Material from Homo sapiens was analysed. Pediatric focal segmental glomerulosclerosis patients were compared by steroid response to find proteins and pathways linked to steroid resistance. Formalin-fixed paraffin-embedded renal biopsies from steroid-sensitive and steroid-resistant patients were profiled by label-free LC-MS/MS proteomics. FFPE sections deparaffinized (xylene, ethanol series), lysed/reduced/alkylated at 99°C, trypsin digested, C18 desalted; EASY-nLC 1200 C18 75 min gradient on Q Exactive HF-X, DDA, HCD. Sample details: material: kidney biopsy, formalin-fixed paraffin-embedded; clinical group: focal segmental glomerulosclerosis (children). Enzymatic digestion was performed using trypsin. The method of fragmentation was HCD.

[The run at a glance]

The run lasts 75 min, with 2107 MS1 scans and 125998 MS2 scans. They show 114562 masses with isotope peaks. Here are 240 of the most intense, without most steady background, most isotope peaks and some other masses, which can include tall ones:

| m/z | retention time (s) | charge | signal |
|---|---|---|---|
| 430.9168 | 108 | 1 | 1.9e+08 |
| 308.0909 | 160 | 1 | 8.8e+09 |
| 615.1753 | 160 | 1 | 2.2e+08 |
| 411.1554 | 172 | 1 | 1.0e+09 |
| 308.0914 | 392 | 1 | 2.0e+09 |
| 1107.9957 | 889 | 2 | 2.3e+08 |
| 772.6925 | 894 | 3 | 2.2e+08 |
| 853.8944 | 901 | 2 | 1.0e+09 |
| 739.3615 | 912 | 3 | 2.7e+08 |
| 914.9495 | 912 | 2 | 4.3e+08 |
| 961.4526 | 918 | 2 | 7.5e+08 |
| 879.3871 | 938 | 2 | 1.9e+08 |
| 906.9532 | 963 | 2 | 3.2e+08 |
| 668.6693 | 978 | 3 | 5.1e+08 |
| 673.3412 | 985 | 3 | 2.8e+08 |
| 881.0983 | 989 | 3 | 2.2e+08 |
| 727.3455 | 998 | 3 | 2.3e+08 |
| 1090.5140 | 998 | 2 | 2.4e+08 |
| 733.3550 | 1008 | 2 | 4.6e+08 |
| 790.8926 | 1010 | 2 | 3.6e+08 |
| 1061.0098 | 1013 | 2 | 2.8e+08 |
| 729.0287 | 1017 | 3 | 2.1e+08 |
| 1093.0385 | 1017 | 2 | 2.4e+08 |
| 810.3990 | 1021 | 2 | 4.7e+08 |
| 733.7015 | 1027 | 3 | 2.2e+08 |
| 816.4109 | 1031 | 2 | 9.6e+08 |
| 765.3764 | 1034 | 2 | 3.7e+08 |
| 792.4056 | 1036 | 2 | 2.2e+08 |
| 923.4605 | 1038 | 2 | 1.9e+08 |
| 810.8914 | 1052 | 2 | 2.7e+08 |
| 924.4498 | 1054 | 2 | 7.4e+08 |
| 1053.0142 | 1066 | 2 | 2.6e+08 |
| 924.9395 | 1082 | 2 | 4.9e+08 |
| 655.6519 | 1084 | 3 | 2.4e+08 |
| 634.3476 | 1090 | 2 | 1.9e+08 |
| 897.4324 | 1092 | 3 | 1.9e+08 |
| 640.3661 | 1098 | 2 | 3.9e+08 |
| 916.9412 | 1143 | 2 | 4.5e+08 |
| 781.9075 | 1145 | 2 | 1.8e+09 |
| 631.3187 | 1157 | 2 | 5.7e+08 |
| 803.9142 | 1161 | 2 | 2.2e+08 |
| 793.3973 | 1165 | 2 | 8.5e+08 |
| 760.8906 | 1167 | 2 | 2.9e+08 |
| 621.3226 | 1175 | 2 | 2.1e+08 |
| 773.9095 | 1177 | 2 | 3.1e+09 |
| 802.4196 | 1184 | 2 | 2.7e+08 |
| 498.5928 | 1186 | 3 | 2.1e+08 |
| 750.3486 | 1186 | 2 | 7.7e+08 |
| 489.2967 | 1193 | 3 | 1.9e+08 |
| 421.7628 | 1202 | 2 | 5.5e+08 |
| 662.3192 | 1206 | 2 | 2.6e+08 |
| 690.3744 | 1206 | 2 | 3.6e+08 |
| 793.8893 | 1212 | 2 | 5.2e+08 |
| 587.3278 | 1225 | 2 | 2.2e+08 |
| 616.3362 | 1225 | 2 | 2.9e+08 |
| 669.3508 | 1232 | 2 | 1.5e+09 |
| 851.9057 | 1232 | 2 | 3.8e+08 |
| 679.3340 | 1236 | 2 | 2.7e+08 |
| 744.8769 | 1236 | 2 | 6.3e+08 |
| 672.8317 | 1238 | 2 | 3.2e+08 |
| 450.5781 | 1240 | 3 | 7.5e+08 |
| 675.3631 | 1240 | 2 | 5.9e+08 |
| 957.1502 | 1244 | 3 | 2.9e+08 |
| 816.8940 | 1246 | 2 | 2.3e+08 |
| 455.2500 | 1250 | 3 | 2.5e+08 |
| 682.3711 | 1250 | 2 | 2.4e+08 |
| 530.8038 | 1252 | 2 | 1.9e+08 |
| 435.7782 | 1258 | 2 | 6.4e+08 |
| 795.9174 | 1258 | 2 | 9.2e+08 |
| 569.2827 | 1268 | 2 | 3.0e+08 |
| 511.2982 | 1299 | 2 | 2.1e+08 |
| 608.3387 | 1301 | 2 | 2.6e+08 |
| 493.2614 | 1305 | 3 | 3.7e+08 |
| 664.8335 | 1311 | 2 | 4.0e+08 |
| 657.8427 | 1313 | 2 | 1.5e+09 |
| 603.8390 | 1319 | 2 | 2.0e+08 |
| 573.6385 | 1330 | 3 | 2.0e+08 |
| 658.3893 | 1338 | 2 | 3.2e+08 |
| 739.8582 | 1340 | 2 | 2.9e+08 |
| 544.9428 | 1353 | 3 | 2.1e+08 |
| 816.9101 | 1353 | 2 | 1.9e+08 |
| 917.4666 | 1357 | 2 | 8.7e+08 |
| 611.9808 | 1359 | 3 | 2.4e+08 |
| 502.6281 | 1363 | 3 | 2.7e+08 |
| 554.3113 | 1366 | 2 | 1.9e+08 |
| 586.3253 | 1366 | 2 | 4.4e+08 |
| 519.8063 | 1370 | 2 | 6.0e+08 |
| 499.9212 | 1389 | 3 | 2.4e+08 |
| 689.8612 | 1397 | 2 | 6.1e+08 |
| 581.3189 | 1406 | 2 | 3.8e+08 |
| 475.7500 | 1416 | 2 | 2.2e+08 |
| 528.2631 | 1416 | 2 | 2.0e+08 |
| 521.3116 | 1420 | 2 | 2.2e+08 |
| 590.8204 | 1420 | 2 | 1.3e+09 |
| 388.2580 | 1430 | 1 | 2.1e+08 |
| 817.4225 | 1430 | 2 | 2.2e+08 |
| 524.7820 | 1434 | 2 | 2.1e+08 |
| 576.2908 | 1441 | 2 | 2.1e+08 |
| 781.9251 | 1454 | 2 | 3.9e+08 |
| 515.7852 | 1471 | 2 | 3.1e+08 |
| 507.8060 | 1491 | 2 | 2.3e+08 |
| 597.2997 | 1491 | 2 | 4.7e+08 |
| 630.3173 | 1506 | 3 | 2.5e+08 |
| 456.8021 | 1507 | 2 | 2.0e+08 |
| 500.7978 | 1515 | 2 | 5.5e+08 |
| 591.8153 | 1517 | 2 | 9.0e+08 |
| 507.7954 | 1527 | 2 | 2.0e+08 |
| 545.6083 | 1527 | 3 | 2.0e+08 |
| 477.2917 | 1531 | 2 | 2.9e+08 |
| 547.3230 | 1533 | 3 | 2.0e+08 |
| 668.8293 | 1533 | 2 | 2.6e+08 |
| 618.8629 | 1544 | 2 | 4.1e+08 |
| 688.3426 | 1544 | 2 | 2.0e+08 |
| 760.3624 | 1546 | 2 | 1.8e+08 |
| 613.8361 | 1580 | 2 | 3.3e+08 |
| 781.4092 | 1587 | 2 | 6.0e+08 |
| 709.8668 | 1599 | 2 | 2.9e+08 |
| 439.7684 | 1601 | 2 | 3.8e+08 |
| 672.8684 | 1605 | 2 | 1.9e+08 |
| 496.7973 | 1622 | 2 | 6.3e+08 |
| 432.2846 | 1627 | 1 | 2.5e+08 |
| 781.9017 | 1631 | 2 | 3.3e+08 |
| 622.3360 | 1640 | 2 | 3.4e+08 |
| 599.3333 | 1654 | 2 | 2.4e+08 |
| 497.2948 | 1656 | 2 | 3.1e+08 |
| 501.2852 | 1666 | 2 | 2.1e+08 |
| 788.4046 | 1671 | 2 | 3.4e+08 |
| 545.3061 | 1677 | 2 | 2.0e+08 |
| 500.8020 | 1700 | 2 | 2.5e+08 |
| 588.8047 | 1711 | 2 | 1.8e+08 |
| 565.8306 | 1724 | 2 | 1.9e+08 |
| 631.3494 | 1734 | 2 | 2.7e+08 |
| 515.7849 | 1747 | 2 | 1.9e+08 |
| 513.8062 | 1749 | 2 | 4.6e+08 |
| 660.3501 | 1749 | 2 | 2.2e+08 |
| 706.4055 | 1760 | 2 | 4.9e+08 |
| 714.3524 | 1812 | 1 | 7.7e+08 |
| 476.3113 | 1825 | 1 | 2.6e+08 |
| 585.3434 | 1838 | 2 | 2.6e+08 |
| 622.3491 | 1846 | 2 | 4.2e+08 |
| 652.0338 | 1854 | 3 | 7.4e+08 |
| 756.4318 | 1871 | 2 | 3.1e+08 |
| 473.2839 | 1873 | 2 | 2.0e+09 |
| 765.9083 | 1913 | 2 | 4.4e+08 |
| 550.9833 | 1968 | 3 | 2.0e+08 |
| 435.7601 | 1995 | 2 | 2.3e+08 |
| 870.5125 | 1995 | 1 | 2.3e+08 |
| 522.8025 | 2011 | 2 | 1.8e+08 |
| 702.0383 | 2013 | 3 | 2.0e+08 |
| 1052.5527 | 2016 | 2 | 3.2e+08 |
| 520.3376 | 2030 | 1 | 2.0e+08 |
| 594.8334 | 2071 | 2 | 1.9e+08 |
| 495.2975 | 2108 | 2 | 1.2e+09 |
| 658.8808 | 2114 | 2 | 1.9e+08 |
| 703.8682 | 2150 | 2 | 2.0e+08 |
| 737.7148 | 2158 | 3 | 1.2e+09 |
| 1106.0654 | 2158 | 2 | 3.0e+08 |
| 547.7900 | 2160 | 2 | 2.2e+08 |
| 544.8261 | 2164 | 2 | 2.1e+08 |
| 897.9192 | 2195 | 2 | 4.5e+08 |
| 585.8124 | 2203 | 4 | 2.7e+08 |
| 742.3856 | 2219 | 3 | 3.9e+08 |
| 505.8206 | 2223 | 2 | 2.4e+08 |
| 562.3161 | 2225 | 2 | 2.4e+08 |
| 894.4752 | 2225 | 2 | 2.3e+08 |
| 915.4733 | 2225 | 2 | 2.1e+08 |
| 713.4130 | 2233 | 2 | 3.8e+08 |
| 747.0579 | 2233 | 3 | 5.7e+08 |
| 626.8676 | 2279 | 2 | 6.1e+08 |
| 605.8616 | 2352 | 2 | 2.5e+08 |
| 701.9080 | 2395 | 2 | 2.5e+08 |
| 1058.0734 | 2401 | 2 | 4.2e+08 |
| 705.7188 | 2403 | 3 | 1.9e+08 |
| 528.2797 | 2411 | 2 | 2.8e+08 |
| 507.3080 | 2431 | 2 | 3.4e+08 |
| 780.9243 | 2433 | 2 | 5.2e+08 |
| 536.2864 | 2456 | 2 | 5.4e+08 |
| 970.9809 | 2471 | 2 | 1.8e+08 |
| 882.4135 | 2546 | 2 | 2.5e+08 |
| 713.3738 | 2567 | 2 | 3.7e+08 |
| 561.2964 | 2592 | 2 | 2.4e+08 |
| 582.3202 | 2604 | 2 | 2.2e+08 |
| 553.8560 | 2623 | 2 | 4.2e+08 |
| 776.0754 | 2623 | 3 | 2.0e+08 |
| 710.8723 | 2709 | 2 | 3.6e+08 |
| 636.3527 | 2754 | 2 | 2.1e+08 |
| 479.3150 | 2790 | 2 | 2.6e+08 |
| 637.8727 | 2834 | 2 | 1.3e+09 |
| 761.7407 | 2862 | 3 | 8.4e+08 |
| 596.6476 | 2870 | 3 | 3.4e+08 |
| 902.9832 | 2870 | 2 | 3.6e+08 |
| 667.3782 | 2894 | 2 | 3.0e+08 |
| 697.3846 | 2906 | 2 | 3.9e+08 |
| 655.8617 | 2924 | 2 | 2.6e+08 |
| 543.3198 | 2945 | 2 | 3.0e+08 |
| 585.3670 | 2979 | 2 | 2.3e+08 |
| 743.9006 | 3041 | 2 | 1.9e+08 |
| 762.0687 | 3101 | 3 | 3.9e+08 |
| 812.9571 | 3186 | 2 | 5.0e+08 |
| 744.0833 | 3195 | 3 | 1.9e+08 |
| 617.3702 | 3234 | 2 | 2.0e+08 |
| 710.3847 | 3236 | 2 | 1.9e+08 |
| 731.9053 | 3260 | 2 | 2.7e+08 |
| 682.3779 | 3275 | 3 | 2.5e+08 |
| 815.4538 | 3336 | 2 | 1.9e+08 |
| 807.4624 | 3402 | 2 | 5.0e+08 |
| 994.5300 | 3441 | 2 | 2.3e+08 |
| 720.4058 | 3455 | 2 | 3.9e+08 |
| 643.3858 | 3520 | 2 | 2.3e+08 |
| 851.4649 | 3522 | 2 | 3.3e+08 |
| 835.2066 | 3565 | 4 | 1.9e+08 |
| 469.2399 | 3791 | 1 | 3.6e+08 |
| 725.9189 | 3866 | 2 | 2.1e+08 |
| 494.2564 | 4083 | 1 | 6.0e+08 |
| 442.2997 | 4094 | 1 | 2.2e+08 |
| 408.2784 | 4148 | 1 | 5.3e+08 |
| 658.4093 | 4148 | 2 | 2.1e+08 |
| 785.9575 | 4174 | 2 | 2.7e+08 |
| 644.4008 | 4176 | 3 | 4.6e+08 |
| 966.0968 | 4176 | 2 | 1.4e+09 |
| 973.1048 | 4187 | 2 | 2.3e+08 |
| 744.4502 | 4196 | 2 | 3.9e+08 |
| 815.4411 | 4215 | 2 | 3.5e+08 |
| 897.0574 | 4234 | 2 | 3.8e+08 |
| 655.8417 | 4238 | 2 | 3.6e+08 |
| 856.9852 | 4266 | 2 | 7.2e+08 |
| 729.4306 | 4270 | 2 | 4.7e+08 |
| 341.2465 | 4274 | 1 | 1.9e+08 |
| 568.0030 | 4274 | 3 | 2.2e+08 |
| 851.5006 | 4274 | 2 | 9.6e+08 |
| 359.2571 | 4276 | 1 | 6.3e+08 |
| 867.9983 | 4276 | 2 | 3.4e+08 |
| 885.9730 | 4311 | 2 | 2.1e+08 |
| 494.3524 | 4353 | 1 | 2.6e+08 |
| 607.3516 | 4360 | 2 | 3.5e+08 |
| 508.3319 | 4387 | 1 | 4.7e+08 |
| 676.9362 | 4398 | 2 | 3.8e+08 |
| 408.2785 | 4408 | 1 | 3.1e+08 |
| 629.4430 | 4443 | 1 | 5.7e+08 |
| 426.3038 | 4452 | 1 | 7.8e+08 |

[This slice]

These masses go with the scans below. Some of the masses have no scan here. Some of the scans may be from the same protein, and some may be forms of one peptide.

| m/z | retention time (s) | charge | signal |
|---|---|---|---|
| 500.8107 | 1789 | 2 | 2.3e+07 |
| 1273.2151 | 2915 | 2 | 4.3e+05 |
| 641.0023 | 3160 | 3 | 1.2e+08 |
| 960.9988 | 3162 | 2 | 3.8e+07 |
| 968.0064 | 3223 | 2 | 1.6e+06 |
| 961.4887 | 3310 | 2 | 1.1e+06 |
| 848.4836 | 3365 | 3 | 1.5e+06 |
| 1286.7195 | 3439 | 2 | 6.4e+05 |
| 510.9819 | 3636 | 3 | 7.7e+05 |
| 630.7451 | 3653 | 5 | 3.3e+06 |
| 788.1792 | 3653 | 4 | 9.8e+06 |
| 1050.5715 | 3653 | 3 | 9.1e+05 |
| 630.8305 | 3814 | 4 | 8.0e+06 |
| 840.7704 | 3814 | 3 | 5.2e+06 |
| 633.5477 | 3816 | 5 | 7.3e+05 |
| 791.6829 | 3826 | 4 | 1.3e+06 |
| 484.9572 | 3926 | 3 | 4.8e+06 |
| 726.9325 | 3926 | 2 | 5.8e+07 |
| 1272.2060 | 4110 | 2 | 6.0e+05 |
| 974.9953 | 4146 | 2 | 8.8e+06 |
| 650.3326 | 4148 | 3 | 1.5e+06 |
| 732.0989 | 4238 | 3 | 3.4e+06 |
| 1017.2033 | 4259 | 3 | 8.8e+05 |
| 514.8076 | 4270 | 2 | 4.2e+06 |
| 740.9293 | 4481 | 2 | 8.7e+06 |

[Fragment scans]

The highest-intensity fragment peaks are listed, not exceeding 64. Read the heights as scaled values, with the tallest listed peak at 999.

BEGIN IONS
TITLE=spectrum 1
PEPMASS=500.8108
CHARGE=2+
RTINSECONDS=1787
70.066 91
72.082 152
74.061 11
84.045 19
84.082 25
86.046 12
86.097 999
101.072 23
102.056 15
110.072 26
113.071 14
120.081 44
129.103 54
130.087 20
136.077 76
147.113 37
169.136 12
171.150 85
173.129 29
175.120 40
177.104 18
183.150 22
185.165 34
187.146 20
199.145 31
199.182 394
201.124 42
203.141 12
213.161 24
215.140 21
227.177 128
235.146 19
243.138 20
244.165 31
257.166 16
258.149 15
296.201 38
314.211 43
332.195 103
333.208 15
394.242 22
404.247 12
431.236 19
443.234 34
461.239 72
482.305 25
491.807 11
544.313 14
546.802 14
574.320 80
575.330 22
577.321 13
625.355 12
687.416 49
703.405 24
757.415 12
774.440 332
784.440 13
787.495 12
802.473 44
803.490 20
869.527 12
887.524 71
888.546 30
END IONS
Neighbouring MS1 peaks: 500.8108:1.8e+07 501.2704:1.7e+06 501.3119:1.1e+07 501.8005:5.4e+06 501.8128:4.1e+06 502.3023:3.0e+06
Ion assignments:
147.113	y_1
332.195	y_3
461.239	y_4
574.320	y_5
687.416	y_6
774.440	y_7
887.524	y_8
227.177	b_2
314.211	b_3
129.103	y_1-H2O
130.087	y_1-NH3
258.149	y_2-NH3
757.415	y_7-NH3
296.201	b_3-H2O
199.182	a_2
491.807	parent-H2O 2+
173.129	internal LS-CO
201.124	internal LS
84.045	imm. E-H2O
84.082	imm. K-NH3
86.097	imm. L/I
101.072	imm. Q
102.056	imm. E
Call: ILSLLEGQK
Probability: 0.99

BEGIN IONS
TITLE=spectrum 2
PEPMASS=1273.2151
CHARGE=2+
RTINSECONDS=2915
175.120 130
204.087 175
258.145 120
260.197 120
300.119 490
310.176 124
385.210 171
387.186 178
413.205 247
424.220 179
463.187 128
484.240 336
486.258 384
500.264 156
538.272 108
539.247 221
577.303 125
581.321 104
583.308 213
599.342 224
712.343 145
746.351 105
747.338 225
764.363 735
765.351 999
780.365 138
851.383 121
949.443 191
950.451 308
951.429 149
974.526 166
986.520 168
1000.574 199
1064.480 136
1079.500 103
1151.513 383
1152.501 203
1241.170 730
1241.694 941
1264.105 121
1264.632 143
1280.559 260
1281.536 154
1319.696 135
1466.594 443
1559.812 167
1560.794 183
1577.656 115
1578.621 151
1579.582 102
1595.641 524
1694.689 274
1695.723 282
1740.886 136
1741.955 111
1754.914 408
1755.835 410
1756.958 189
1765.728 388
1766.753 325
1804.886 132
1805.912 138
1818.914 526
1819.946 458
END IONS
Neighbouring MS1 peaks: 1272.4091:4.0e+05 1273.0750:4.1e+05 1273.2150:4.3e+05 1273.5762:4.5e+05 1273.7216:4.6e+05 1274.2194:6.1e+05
Ion assignments:
260.197	y_2
1000.574	y_9
387.186	b_4
486.258	b_5
599.342	b_6
1741.955	b_17
581.321	b_6-H2O
Call: VETGVLKPGM[Oxidation]VVTFAPVNVTTEVK[Methyl]
Probability: 0.20
Not ruled out: TLTGAGGFVLGLIIC[Carbamidomethyl]GVGIFMHRR (prob. 0.15); something unlisted (prob. 0.65)

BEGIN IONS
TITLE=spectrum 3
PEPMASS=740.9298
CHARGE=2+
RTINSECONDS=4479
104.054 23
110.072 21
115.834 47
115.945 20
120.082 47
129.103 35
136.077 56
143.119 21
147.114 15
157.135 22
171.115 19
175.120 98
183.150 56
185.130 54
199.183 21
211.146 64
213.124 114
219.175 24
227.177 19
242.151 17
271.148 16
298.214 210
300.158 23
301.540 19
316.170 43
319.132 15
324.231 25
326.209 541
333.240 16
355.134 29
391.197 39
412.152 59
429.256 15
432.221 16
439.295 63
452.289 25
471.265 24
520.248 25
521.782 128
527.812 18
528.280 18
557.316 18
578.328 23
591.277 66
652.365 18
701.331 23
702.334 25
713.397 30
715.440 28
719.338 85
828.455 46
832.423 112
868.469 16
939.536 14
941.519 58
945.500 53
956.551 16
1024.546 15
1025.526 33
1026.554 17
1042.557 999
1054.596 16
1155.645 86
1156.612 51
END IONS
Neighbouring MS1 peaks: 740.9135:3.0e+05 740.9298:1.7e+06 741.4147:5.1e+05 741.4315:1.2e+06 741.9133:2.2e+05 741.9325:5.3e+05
Ion assignments:
175.120	y_1
391.197	y_3
591.277	y_5
719.338	y_6
832.423	y_7
945.500	y_8
1042.557	y_9
521.782	y_9 2+
1155.645	y_10
578.328	y_10 2+
213.124	b_2
326.209	b_3
439.295	b_4
701.331	y_6-H2O
1024.546	y_9-H2O
1025.526	y_9-NH3
185.130	a_2
298.214	a_3
183.150	internal LP-CO
199.183	internal LL-CO
211.146	internal LP
227.177	internal LL
242.151	internal LQ
324.231	internal LLP
452.289	internal PLLQ
Call: [Formyl]-IALLPLLQAETDR
Probability: 0.85
Not ruled out: something unlisted (prob. 0.15)

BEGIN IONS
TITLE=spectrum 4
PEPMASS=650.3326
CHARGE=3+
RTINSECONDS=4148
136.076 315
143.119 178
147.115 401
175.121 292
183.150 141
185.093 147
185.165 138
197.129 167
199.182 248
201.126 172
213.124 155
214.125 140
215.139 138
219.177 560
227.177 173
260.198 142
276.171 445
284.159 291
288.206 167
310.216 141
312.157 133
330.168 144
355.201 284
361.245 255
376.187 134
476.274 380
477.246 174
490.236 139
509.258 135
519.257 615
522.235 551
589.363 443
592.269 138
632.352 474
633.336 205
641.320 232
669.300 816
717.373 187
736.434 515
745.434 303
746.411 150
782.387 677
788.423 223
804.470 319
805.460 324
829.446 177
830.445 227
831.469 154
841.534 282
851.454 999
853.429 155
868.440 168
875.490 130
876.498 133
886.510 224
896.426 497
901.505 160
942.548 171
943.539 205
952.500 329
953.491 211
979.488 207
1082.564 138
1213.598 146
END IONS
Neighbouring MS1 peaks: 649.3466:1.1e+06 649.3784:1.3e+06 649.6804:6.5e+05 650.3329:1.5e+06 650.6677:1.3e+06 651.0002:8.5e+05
Ion assignments:
147.115	y_1
260.198	y_2
361.245	y_3
476.274	y_4
589.363	y_5
736.434	y_6
851.454	y_7
952.500	y_8
522.235	b_4
669.300	b_5
782.387	b_6
896.426	b_7
490.236	b_8-H2O 2+
868.440	a_7
312.157	internal LDT-H2O
330.168	internal LDT
376.187	internal DFL
Call: [Formyl]-LNEHFLNTTDFLDTIK
Probability: 0.85
Not ruled out: something unlisted (prob. 0.15)

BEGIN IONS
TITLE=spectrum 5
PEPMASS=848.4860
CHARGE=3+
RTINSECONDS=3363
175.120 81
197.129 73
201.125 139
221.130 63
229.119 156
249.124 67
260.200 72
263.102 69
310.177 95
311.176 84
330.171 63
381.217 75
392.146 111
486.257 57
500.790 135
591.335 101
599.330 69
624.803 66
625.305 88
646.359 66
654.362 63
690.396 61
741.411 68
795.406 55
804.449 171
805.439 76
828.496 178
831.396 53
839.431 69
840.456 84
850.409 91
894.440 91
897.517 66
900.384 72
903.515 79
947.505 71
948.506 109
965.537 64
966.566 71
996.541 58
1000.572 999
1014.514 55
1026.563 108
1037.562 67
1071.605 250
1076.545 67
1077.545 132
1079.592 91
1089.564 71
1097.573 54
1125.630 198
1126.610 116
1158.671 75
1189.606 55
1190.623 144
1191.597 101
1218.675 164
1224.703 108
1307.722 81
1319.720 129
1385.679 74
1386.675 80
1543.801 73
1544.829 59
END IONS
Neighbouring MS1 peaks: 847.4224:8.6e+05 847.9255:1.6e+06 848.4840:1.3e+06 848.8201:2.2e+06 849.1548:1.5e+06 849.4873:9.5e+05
Ion assignments:
260.200	y_2
591.335	y_5
690.396	y_6
804.449	y_7
903.515	y_8
1000.572	y_9
500.790	y_9 2+
1071.605	y_10
1218.675	y_11
1319.720	y_12
229.119	b_2
330.171	b_3
486.257	b_5
1026.563	b_10
1125.630	b_11
1224.703	b_12
1307.722	b_13-H2O
201.125	a_2
197.129	internal PV
221.130	internal TF-CO
249.124	internal TF
Call: VETGVLK[Methyl]PGMVVTFAPVNVTTEVK[Methyl]
Probability: 0.60
Not ruled out: VETGVLK[Methyl]PGMVVTFAPVNVTTE[Methyl]VK (prob. 0.30); something unlisted (prob. 0.10)

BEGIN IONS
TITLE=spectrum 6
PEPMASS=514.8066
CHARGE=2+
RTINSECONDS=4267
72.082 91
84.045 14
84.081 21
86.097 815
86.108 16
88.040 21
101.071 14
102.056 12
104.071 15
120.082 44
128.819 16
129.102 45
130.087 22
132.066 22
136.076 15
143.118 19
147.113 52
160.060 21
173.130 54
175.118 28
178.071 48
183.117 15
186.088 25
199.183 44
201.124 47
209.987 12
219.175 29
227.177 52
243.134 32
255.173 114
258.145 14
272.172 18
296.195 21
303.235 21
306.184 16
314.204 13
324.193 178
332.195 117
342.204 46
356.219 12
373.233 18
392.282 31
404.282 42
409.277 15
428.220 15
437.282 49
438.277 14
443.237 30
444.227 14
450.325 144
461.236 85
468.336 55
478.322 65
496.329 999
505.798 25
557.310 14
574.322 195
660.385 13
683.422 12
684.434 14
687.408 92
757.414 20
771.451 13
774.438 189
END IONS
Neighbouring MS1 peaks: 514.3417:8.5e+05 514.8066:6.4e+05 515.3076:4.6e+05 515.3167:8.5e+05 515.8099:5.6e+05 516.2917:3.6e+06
Against scan 1, the neutral mass is about 27.99 Da heavier. The peaks in common include scan 1's y_1, y_3, y_4, y_5, y_6 and y_7. Shifted by that mass: scan 1's b_2 to 255.173, b_3 to 342.204.
Ion assignments:
147.113	y_1
332.195	y_3
461.236	y_4
574.322	y_5
687.408	y_6
774.438	y_7
255.173	b_2
342.204	b_3
129.102	y_1-H2O
130.087	y_1-NH3
258.145	y_2-NH3
757.414	y_7-NH3
324.193	b_3-H2O
437.282	b_4-H2O
227.177	a_2
505.798	parent-H2O 2+
173.130	internal LS-CO
186.088	internal GQ
201.124	internal LS
243.134	internal LE
356.219	internal LLE
84.045	imm. E-H2O
84.081	imm. K-NH3
86.097	imm. L/I
101.071	imm. Q
102.056	imm. E
Call: [Formyl]-ILSLLEGQK
Probability: 0.85
Not ruled out: something unlisted (prob. 0.15)

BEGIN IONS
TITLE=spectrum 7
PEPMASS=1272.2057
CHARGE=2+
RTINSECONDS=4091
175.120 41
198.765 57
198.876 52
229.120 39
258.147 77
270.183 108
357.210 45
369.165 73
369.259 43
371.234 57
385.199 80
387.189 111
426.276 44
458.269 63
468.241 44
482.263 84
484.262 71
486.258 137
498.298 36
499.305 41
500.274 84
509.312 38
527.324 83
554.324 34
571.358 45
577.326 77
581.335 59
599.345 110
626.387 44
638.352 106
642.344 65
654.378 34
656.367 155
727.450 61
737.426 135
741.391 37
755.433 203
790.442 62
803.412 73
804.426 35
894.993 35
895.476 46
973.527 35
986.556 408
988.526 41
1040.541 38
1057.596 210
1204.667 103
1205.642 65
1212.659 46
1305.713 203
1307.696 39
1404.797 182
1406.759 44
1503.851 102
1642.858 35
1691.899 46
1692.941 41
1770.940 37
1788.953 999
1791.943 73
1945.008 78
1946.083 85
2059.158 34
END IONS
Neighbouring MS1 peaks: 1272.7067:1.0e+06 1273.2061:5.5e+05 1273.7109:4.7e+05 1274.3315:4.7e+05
Ion assignments:
577.326	y_5
790.442	y_7
986.556	y_9
1057.596	y_10
1204.667	y_11
1305.713	y_12
1404.797	y_13
1503.851	y_14
1691.899	y_16
1788.953	y_17
894.993	y_17 2+
229.120	b_2
387.189	b_4
486.258	b_5
599.345	b_6
755.433	b_7
1040.541	b_10
357.210	y_3-H2O
458.269	y_4-H2O
1770.940	y_17-H2O
468.241	b_5-H2O
581.335	b_6-H2O
737.426	b_7-H2O
258.147	internal TGV
270.183	internal LK[Formyl]
371.234	internal TGVL
426.276	internal GVLK[Formyl]
484.262	internal PGMVV
Call: VETGVLK[Formyl]PGMVVTFAPVNVTTEVK
Probability: 0.90

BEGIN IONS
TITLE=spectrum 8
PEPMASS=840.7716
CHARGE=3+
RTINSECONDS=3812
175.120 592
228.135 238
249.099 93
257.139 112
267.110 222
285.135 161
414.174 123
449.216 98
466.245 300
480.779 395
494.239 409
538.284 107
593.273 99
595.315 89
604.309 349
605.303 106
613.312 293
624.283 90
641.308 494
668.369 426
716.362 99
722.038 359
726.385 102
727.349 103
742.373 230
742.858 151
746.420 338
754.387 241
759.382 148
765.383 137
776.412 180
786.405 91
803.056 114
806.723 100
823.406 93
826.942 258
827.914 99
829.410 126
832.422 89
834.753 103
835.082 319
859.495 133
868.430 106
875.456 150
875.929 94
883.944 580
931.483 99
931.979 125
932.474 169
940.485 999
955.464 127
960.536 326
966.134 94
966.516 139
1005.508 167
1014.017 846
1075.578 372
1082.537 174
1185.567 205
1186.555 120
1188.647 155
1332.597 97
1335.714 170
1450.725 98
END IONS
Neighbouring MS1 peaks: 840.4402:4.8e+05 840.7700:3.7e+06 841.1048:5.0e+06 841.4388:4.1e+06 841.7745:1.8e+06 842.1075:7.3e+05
Ion assignments:
175.120	y_1
604.309	y_5
746.420	y_6
859.495	y_7
960.536	y_8
480.779	y_8 2+
1075.578	y_9
538.284	y_9 2+
1188.647	y_10
1335.714	y_11
668.369	y_11 2+
1450.725	y_12
776.412	y_13 2+
826.942	y_14 2+
883.944	y_15 2+
940.485	y_16 2+
1014.017	y_17 2+
1082.537	y_18 2+
722.038	y_18 3+
228.135	b_2
494.239	b_4
641.308	b_5
754.387	b_6
868.430	b_7
1185.567	b_10
593.273	b_10 2+
1332.597	b_11
931.483	y_16-H2O 2+
931.979	y_16-NH3 2+
1005.508	y_17-NH3 2+
624.283	b_5-NH3
613.312	a_5
834.753	parent-H2O 3+
835.082	parent-NH3 3+
249.099	internal EH-H2O
257.139	internal HF-CO
267.110	internal EH
285.135	internal HF
414.174	internal EHF
932.474	y_16-NH3 2+ iso1
Call: LNEHFLNTTDFLDTIK[Methyl]SNLDR
Probability: 0.90

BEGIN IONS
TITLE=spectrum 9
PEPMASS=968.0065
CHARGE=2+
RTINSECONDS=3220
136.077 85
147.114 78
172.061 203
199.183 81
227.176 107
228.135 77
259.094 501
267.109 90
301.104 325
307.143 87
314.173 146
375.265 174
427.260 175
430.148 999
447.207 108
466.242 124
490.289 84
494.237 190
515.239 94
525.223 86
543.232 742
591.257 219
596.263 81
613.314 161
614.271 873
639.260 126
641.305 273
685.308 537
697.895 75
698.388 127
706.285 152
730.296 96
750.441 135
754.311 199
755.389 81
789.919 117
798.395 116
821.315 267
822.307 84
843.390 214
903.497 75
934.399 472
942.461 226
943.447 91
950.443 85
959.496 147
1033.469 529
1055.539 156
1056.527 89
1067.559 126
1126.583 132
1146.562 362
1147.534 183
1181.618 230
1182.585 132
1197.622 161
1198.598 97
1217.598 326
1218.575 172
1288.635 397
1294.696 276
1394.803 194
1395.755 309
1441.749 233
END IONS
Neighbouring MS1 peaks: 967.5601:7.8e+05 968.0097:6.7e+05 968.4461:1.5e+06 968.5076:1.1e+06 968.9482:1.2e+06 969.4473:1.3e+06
Ion assignments: none made
Call: unassigned

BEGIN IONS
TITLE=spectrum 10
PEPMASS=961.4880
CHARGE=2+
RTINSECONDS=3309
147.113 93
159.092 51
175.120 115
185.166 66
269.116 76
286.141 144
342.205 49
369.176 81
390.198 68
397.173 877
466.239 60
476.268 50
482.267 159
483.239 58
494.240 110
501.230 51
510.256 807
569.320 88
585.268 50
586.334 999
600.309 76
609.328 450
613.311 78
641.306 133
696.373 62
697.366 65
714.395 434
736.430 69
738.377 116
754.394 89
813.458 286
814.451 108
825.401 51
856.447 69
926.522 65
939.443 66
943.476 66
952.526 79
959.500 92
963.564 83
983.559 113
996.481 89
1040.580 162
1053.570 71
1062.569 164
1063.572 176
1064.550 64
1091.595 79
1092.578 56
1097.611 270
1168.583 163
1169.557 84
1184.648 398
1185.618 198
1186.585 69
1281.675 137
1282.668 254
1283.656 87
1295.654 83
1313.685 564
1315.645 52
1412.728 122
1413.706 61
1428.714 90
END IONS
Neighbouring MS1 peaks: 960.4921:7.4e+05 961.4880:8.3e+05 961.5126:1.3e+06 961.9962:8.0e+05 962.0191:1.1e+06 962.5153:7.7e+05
Against scan 4, this peptide measures about 27.01 Da lighter. Shared peaks include scan 4's y_1, y_4 and y_6.
Ion assignments:
147.113	y_1
476.268	y_4
736.430	y_6
1053.570	y_9
1168.583	y_10
1281.675	y_11
1428.714	y_12
494.240	b_4
641.306	b_5
754.394	b_6
585.268	b_10-NH3 2+
613.311	a_5
Call: LNEHFLN[Deamidated]TTDFLDTIK
Probability: 0.65
Not ruled out: something unlisted (prob. 0.35)

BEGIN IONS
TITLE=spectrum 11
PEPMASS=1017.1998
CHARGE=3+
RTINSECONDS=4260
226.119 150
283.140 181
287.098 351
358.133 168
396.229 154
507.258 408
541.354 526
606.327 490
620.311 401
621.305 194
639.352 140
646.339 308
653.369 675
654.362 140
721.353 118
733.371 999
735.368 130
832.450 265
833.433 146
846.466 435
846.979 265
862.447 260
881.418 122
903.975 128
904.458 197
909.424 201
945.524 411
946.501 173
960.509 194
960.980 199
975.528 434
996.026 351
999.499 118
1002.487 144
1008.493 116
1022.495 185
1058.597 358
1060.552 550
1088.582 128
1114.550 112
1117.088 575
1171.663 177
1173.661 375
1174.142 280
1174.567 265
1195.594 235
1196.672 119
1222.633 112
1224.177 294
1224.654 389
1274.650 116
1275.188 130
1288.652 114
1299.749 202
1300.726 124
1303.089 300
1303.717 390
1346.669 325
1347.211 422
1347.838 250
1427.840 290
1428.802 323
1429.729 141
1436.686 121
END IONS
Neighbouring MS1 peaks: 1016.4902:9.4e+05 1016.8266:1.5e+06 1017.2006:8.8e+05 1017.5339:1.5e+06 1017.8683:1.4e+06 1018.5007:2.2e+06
Ion assignments:
541.354	y_4
653.369	y_11 2+
846.466	y_14 2+
903.975	y_15 2+
960.509	y_16 2+
996.026	y_17 2+
1060.552	y_18 2+
1117.088	y_19 2+
1173.661	y_20 2+
1224.177	y_21 2+
287.098	b_3
358.133	b_4
639.352	y_5-NH3
1429.729	b_27-NH3 2+
Call: DGNASGTTLLEALDC[Carbamidomethyl]ILPPTRPTDK[Formyl]PLR
Probability: 0.35
Not ruled out: something unlisted (prob. 0.65)

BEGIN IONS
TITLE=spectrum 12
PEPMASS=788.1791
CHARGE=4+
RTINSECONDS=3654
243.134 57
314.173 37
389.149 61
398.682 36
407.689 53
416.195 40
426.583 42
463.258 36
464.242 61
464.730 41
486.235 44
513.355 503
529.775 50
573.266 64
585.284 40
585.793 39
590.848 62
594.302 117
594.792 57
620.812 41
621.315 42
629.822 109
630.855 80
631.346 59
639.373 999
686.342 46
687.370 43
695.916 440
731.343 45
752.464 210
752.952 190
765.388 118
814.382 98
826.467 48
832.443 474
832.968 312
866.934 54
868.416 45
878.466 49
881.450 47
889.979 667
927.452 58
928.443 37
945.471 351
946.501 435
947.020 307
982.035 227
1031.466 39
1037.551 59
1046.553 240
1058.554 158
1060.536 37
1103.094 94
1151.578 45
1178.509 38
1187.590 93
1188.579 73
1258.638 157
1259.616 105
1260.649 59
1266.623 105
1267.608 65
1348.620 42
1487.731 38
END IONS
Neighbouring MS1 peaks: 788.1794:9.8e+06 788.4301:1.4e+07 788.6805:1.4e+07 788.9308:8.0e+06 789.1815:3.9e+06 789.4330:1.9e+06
Ion assignments:
513.355	y_4
826.467	y_7
590.848	y_10 2+
639.373	y_11 2+
426.583	y_11 3+
695.916	y_12 2+
752.464	y_13 2+
889.979	y_15 2+
631.346	y_16 3+
982.035	y_17 2+
1046.553	y_18 2+
1103.094	y_19 2+
486.235	b_5
573.266	b_6
731.343	b_8
945.471	b_10
1058.554	b_11
529.775	b_11 2+
1187.590	b_12
594.302	b_12 2+
1258.638	b_13
629.822	b_13 2+
630.855	y_11-NH3 2+
1037.551	y_18-H2O 2+
814.382	b_9-H2O
407.689	b_9-H2O 2+
927.452	b_10-H2O
928.443	b_10-NH3
464.730	b_10-NH3 2+
585.284	b_12-H2O 2+
585.793	b_12-NH3 2+
620.812	b_13-H2O 2+
621.315	b_13-NH3 2+
243.134	internal LE
314.173	internal LEA
389.149	internal LDC[Carbamidomethyl]
Call: KDGNASGTTLLEALDC[Carbamidomethyl]ILPPTRPTDKPLR
Probability: 0.99

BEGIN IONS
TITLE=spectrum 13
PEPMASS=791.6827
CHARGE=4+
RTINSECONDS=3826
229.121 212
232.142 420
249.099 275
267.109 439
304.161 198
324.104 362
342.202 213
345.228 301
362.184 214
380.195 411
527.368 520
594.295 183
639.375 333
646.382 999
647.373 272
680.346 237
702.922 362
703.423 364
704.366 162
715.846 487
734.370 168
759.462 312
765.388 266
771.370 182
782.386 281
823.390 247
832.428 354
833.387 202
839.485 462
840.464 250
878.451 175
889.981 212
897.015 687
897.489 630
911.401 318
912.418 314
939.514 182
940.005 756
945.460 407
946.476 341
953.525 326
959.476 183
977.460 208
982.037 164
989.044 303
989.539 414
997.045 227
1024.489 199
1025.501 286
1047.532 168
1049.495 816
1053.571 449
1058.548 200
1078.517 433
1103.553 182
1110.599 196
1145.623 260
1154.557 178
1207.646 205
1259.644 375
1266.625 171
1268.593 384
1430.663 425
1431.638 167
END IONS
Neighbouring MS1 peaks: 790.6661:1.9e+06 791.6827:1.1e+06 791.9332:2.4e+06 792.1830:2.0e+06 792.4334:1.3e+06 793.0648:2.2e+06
Ion assignments:
527.368	y_4
646.382	y_11 2+
702.922	y_12 2+
759.462	y_13 2+
839.485	y_14 2+
953.525	y_16 2+
989.044	y_17 2+
1053.571	y_18 2+
945.460	b_10
1058.548	b_11
594.295	b_12 2+
1025.501	b_20-NH3 2+
703.423	y_12 2+ iso1
989.539	y_17 2+ iso1
Call: KDGNASGTTLLEALDC[Carbamidomethyl]ILPPTRPTDK[Methyl]PLR
Probability: 0.35
Not ruled out: something unlisted (prob. 0.65)

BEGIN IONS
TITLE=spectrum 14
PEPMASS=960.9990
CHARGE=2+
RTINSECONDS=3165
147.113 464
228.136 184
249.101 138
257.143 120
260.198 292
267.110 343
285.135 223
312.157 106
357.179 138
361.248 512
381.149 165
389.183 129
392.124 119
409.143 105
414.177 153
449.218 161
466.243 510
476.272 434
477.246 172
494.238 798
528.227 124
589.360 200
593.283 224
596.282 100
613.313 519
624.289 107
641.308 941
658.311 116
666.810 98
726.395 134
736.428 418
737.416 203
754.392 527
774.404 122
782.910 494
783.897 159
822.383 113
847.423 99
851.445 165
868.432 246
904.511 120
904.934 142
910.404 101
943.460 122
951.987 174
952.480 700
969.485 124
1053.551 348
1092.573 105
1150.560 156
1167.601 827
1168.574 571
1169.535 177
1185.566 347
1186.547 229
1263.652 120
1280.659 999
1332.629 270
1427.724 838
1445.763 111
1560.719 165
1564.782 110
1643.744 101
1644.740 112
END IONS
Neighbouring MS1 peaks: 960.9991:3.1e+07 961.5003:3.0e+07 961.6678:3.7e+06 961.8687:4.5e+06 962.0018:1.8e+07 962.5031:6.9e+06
Relative to scan 4, the neutral mass is about 27.99 Da lighter. Shared peaks include that scan's y_1, y_2, y_3, y_4, y_5, y_6 and y_7. Moved by the same mass: that scan's b_4 to 494.238, b_5 to 641.308, b_6 to 754.392, b_7 to 868.432.
Ion assignments:
147.113	y_1
260.198	y_2
361.248	y_3
476.272	y_4
589.360	y_5
736.428	y_6
851.445	y_7
1053.551	y_9
1167.601	y_10
1280.659	y_11
1427.724	y_12
1564.782	y_13
782.910	y_13 2+
847.423	y_14 2+
228.136	b_2
357.179	b_3
494.238	b_4
641.308	b_5
754.392	b_6
868.432	b_7
969.485	b_8
1185.566	b_10
593.283	b_10 2+
1332.629	b_11
666.810	b_11 2+
1560.719	b_13
1150.560	y_10-NH3
1263.652	y_11-NH3
774.404	y_13-NH3 2+
624.289	b_5-NH3
658.311	b_11-NH3 2+
1644.740	b_14-NH3
822.383	b_14-H2O 2+
466.243	a_4
613.313	a_5
726.395	a_6
951.987	parent-H2O 2+
249.101	internal EH-H2O
257.143	internal HF-CO
267.110	internal EH
285.135	internal HF
414.177	internal EHF
Call: LNEHFLNTTDFLDTIK
Probability: 0.99

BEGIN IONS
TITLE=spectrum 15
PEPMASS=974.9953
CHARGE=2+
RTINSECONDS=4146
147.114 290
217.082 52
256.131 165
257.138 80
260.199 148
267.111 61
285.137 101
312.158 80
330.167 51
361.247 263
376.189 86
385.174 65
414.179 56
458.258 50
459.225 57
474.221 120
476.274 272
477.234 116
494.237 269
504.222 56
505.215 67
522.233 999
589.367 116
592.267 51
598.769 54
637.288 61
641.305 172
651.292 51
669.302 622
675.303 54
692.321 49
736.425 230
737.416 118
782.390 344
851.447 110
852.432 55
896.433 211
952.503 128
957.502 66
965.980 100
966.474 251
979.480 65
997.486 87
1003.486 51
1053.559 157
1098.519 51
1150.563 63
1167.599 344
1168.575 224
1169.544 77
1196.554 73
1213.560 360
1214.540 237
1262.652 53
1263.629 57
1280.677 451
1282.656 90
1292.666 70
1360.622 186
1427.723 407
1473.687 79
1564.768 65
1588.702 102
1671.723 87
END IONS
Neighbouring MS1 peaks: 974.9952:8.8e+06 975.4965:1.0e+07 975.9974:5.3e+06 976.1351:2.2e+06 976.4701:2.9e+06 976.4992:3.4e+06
Same neutral mass as scan 4, in a different charge state and at about the same time. Recurring here: scan 4's y_1, y_2, y_3, y_4, y_5, y_6, y_7 and y_8.
Ion assignments:
147.114	y_1
260.199	y_2
361.247	y_3
476.274	y_4
589.367	y_5
736.425	y_6
851.447	y_7
952.503	y_8
1053.559	y_9
1167.599	y_10
1280.677	y_11
256.131	b_2
385.174	b_3
522.233	b_4
669.302	b_5
782.390	b_6
896.433	b_7
997.486	b_8
1098.519	b_9
1213.560	b_10
1360.622	b_11
1473.687	b_12
458.258	y_4-H2O
1150.563	y_10-NH3
1262.652	y_11-H2O
504.222	b_4-H2O
505.215	b_4-NH3
651.292	b_5-H2O
979.480	b_8-H2O
598.769	b_10-NH3 2+
494.237	a_4
641.305	a_5
965.980	parent-H2O 2+
966.474	parent-NH3 2+
217.082	internal TD
267.111	internal EH
285.137	internal HF
312.158	internal LDT-H2O
330.167	internal LDT
376.189	internal DFL
414.179	internal EHF
477.234	internal TDFL
Call: [Formyl]-LNEHFLNTTDFLDTIK
Probability: 0.85
Not ruled out: something unlisted (prob. 0.15)

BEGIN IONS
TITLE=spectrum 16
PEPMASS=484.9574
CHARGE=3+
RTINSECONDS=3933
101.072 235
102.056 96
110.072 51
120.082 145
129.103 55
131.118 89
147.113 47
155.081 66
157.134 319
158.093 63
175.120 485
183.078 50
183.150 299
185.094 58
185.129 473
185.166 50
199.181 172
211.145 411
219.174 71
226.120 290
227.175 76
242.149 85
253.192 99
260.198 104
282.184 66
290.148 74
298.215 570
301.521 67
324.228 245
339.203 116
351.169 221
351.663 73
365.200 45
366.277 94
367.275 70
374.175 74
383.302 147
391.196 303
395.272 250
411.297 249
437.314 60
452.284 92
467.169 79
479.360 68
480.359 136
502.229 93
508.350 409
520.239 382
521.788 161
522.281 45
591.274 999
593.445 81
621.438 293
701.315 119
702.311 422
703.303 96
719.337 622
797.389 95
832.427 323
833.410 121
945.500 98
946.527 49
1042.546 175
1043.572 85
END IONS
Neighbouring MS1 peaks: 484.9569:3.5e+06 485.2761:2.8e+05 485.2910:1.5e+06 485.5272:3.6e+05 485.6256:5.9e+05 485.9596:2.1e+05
Compared with scan 3, this peptide measures about 27.99 Da lighter. Recurring here: scan 3's y_1, y_3, y_5, y_6, y_7, y_8, y_9 and y_9 2+. Shifted by that mass: scan 3's b_2 to 185.129, b_3 to 298.215, b_4 to 411.297.
Ion assignments:
175.120	y_1
290.148	y_2
391.196	y_3
520.239	y_4
591.274	y_5
719.337	y_6
832.427	y_7
945.500	y_8
1042.546	y_9
521.788	y_9 2+
185.129	b_2
298.215	b_3
411.297	b_4
508.350	b_5
621.438	b_6
158.093	y_1-NH3
374.175	y_3-NH3
502.229	y_4-H2O
701.315	y_6-H2O
702.311	y_6-NH3
351.169	y_6-H2O 2+
351.663	y_6-NH3 2+
157.134	a_2
383.302	a_4
480.359	a_5
593.445	a_6
183.150	internal LP-CO
199.181	internal LL-CO
211.145	internal LP
227.175	internal LL
324.228	internal LLP
437.314	internal LLPL
101.072	imm. Q
102.056	imm. E
Call: IALLPLLQAETDR
Probability: 0.99

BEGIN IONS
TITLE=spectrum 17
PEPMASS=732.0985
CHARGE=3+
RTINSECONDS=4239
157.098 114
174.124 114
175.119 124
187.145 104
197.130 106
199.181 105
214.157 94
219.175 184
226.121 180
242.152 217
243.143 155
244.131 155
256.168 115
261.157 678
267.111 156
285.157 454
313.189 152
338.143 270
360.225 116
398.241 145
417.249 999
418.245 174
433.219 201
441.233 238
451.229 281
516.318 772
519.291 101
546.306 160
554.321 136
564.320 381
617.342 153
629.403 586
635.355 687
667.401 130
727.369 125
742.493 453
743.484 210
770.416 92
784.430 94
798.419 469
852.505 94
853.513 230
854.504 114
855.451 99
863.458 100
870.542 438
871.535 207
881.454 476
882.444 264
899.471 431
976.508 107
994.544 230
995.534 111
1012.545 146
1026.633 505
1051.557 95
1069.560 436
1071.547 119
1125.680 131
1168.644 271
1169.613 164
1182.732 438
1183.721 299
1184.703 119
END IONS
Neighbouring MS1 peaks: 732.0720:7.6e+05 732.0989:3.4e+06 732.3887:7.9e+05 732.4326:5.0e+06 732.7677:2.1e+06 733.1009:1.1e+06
Ion assignments:
261.157	y_2
360.225	y_3
417.249	y_4
516.318	y_5
629.403	y_6
742.493	y_7
870.542	y_8
1026.633	y_9
1125.680	y_10
1182.732	y_11
267.111	b_2
338.143	b_3
451.229	b_4
226.121	b_4 2+
564.320	b_5
635.355	b_6
798.419	b_7
899.471	b_8
1012.545	b_9
1069.560	b_10
1168.644	b_11
244.131	y_2-NH3
853.513	y_8-NH3
433.219	b_4-H2O
546.306	b_5-H2O
617.342	b_6-H2O
881.454	b_8-H2O
441.233	b_8-H2O 2+
994.544	b_9-H2O
1051.557	b_10-H2O
157.098	internal GV
214.157	internal QL-CO
242.152	internal QL
256.168	internal VK[Formyl]
285.157	internal K[Formyl]Q
313.189	internal GVK[Formyl]
398.241	internal K[Formyl]QL
Call: EHALLAYTLGVK[Formyl]QLIVGVNK
Probability: 0.90

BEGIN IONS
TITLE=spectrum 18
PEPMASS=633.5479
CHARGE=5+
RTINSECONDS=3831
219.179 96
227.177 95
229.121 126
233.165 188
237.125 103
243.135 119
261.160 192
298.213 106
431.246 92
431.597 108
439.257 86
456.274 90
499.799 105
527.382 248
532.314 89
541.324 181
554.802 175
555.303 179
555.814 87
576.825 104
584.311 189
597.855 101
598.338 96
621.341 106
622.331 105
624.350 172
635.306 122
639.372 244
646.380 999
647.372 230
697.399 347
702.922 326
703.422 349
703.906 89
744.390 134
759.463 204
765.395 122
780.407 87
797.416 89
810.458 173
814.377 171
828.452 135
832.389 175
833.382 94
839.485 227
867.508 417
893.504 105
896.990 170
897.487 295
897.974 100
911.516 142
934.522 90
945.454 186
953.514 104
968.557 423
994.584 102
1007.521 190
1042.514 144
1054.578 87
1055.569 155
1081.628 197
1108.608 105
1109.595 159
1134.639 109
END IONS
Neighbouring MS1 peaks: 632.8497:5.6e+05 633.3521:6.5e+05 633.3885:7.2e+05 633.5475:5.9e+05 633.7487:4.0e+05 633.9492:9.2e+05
Ion assignments:
597.855	y_10 2+
646.380	y_11 2+
431.246	y_11 3+
702.922	y_12 2+
759.463	y_13 2+
839.485	y_14 2+
896.990	y_15 2+
598.338	y_15 3+
953.514	y_16 2+
893.504	y_24 3+
832.389	b_9
945.454	b_10
814.377	b_9-H2O
703.422	y_12 2+ iso1
897.487	y_15 2+ iso1
Call: KDGNASGTTLLEALDC[Carbamidomethyl]ILPPTRPTDK[Methyl]PLR
Probability: 0.30
Not ruled out: KDGNASGTTLLEALDC[Carbamidomethyl]ILPPTRPTD[Methyl]KPLR (prob. 0.10); something unlisted (prob. 0.60)

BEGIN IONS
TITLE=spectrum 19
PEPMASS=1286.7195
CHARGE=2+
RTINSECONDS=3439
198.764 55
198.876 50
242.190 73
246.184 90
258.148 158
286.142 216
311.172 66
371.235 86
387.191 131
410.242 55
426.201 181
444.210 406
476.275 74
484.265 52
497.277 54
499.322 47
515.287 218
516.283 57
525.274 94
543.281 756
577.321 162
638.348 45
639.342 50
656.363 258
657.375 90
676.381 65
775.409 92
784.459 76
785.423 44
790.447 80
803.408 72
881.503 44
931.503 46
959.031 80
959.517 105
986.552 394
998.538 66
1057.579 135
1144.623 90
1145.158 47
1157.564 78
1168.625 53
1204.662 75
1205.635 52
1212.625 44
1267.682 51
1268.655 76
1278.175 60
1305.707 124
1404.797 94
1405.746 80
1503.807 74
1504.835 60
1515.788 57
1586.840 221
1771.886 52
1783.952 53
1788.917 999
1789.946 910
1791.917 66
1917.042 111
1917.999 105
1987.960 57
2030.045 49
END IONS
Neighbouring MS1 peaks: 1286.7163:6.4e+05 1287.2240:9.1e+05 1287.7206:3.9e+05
Compared with scan 7, the neutral mass is about 29.03 Da heavier. Shared peaks include that scan's y_5, y_9, y_10, y_11, y_12 and y_13. Shifted by that mass: that scan's b_7 to 784.459.
Ion assignments:
246.184	y_2
476.275	y_4
577.321	y_5
676.381	y_6
986.552	y_9
1057.579	y_10
1204.662	y_11
1305.707	y_12
1404.797	y_13
1917.042	y_18
959.031	y_18 2+
286.142	b_2
387.191	b_3
444.210	b_4
543.281	b_5
656.363	b_6
784.459	b_7
881.503	b_8
1168.625	b_11
1586.840	b_15
998.538	b_19 2+
426.201	b_4-H2O
525.274	b_5-H2O
638.348	b_6-H2O
785.423	b_15-NH3 2+
258.148	a_2
515.287	a_5
1278.175	parent-NH3 2+
311.172	internal PVN
410.242	internal PVNV
Call: [Carbamidomethyl]-VETGVLKPGMVVTFAPVNVTTEVK
Probability: 0.70
Not ruled out: something unlisted (prob. 0.30)

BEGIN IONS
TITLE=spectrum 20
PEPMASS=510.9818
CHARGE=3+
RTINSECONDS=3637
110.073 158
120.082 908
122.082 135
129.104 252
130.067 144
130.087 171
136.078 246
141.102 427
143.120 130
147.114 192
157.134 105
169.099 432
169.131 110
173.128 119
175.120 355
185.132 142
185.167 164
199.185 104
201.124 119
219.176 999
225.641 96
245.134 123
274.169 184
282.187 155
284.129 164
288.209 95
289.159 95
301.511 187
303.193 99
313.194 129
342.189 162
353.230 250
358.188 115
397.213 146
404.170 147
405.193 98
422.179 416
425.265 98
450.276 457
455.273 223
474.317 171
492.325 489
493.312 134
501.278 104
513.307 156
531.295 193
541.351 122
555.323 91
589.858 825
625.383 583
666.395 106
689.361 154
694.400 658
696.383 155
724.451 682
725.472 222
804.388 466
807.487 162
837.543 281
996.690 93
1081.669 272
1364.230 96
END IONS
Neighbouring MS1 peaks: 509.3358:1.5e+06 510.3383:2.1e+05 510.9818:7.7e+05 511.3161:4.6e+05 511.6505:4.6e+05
Ion assignments:
175.120	y_1
288.209	y_2
425.265	y_3
625.383	y_5
313.194	y_5 2+
724.451	y_6
837.543	y_7
1081.669	y_9
589.858	y_10 2+
169.099	b_2
282.187	b_3
450.276	b_5
694.400	b_7
807.487	b_8
141.102	a_2
157.134	internal AL-CO
173.128	internal IS-CO
185.132	internal AL
201.124	internal IS
455.273	internal PPFI
110.073	imm. H
120.082	imm. F
Call: PALAPPFIVISHLR
Probability: 0.99

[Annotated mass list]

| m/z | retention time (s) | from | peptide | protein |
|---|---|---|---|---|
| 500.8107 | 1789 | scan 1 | ILSLLEGQK | ALDH3A2 |
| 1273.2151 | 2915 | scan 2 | VETGVLKPGM[Oxidation]VVTFAPVNVTTEVK[Methyl] (only a guess) | EEF1A1 (or a close relative), if the peptide is right |
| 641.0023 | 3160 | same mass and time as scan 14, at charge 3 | LNEHFLNTTDFLDTIK | IDH2 |
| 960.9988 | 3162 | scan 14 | LNEHFLNTTDFLDTIK | IDH2 |
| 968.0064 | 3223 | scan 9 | no label | - |
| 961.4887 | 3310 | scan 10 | LNEHFLN[Deamidated]TTDFLDTIK (uncertain) | IDH2, if the peptide is right |
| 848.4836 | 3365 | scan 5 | VETGVLK[Methyl]PGMVVTFAPVNVTTEVK[Methyl] (site uncertain) | EEF1A1 (or a close relative) |
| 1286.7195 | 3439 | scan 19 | [Carbamidomethyl]-VETGVLKPGMVVTFAPVNVTTEVK (uncertain) | EEF1A1 (or a close relative), if the peptide is right |
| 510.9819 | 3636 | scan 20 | PALAPPFIVISHLR | TRPM4 |
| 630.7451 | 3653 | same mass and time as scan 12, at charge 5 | KDGNASGTTLLEALDC[Carbamidomethyl]ILPPTRPTDKPLR | EEF1A1 (or a close relative) |
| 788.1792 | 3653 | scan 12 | KDGNASGTTLLEALDC[Carbamidomethyl]ILPPTRPTDKPLR | EEF1A1 (or a close relative) |
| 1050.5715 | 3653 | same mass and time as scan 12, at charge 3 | KDGNASGTTLLEALDC[Carbamidomethyl]ILPPTRPTDKPLR | EEF1A1 (or a close relative) |
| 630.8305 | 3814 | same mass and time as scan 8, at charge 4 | LNEHFLNTTDFLDTIK[Methyl]SNLDR | IDH2 |
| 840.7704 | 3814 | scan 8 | LNEHFLNTTDFLDTIK[Methyl]SNLDR | IDH2 |
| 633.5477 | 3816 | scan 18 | KDGNASGTTLLEALDC[Carbamidomethyl]ILPPTRPTDK[Methyl]PLR (only a guess) | EEF1A1 (or a close relative), if the peptide is right |
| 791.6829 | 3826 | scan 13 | KDGNASGTTLLEALDC[Carbamidomethyl]ILPPTRPTDK[Methyl]PLR (only a guess) | EEF1A1 (or a close relative), if the peptide is right |
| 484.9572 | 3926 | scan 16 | IALLPLLQAETDR | NDUFA13 |
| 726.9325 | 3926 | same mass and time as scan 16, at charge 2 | IALLPLLQAETDR | NDUFA13 |
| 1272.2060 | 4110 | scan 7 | VETGVLK[Formyl]PGMVVTFAPVNVTTEVK | EEF1A1 (or a close relative) |
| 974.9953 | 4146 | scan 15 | [Formyl]-LNEHFLNTTDFLDTIK | IDH2 |
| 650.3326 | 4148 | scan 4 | [Formyl]-LNEHFLNTTDFLDTIK | IDH2 |
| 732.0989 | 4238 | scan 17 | EHALLAYTLGVK[Formyl]QLIVGVNK | EEF1A1 (or a close relative) |
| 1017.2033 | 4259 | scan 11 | DGNASGTTLLEALDC[Carbamidomethyl]ILPPTRPTDK[Formyl]PLR (only a guess) | EEF1A1 (or a close relative), if the peptide is right |
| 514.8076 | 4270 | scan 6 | [Formyl]-ILSLLEGQK | ALDH3A2 |
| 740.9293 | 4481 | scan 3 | [Formyl]-IALLPLLQAETDR | NDUFA13 |

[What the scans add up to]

- Scans 4, 8, 14 and 15: 2 peptides of Isocitrate dehydrogenase [NADP], mitochondrial (IDH2, P48735). These scans cover residues 427-447 of its 452 residues. Scan 10 may belong here too.
- Scans 5, 7, 12 and 17: 3 peptides of Elongation factor 1-alpha 1 (EEF1A1, P68104). These scans cover residues 135-154, 219-247 and 267-290 of its 462 residues. Each could also come from a close relative. Scans 2, 11, 13, 18 and 19 may belong here too.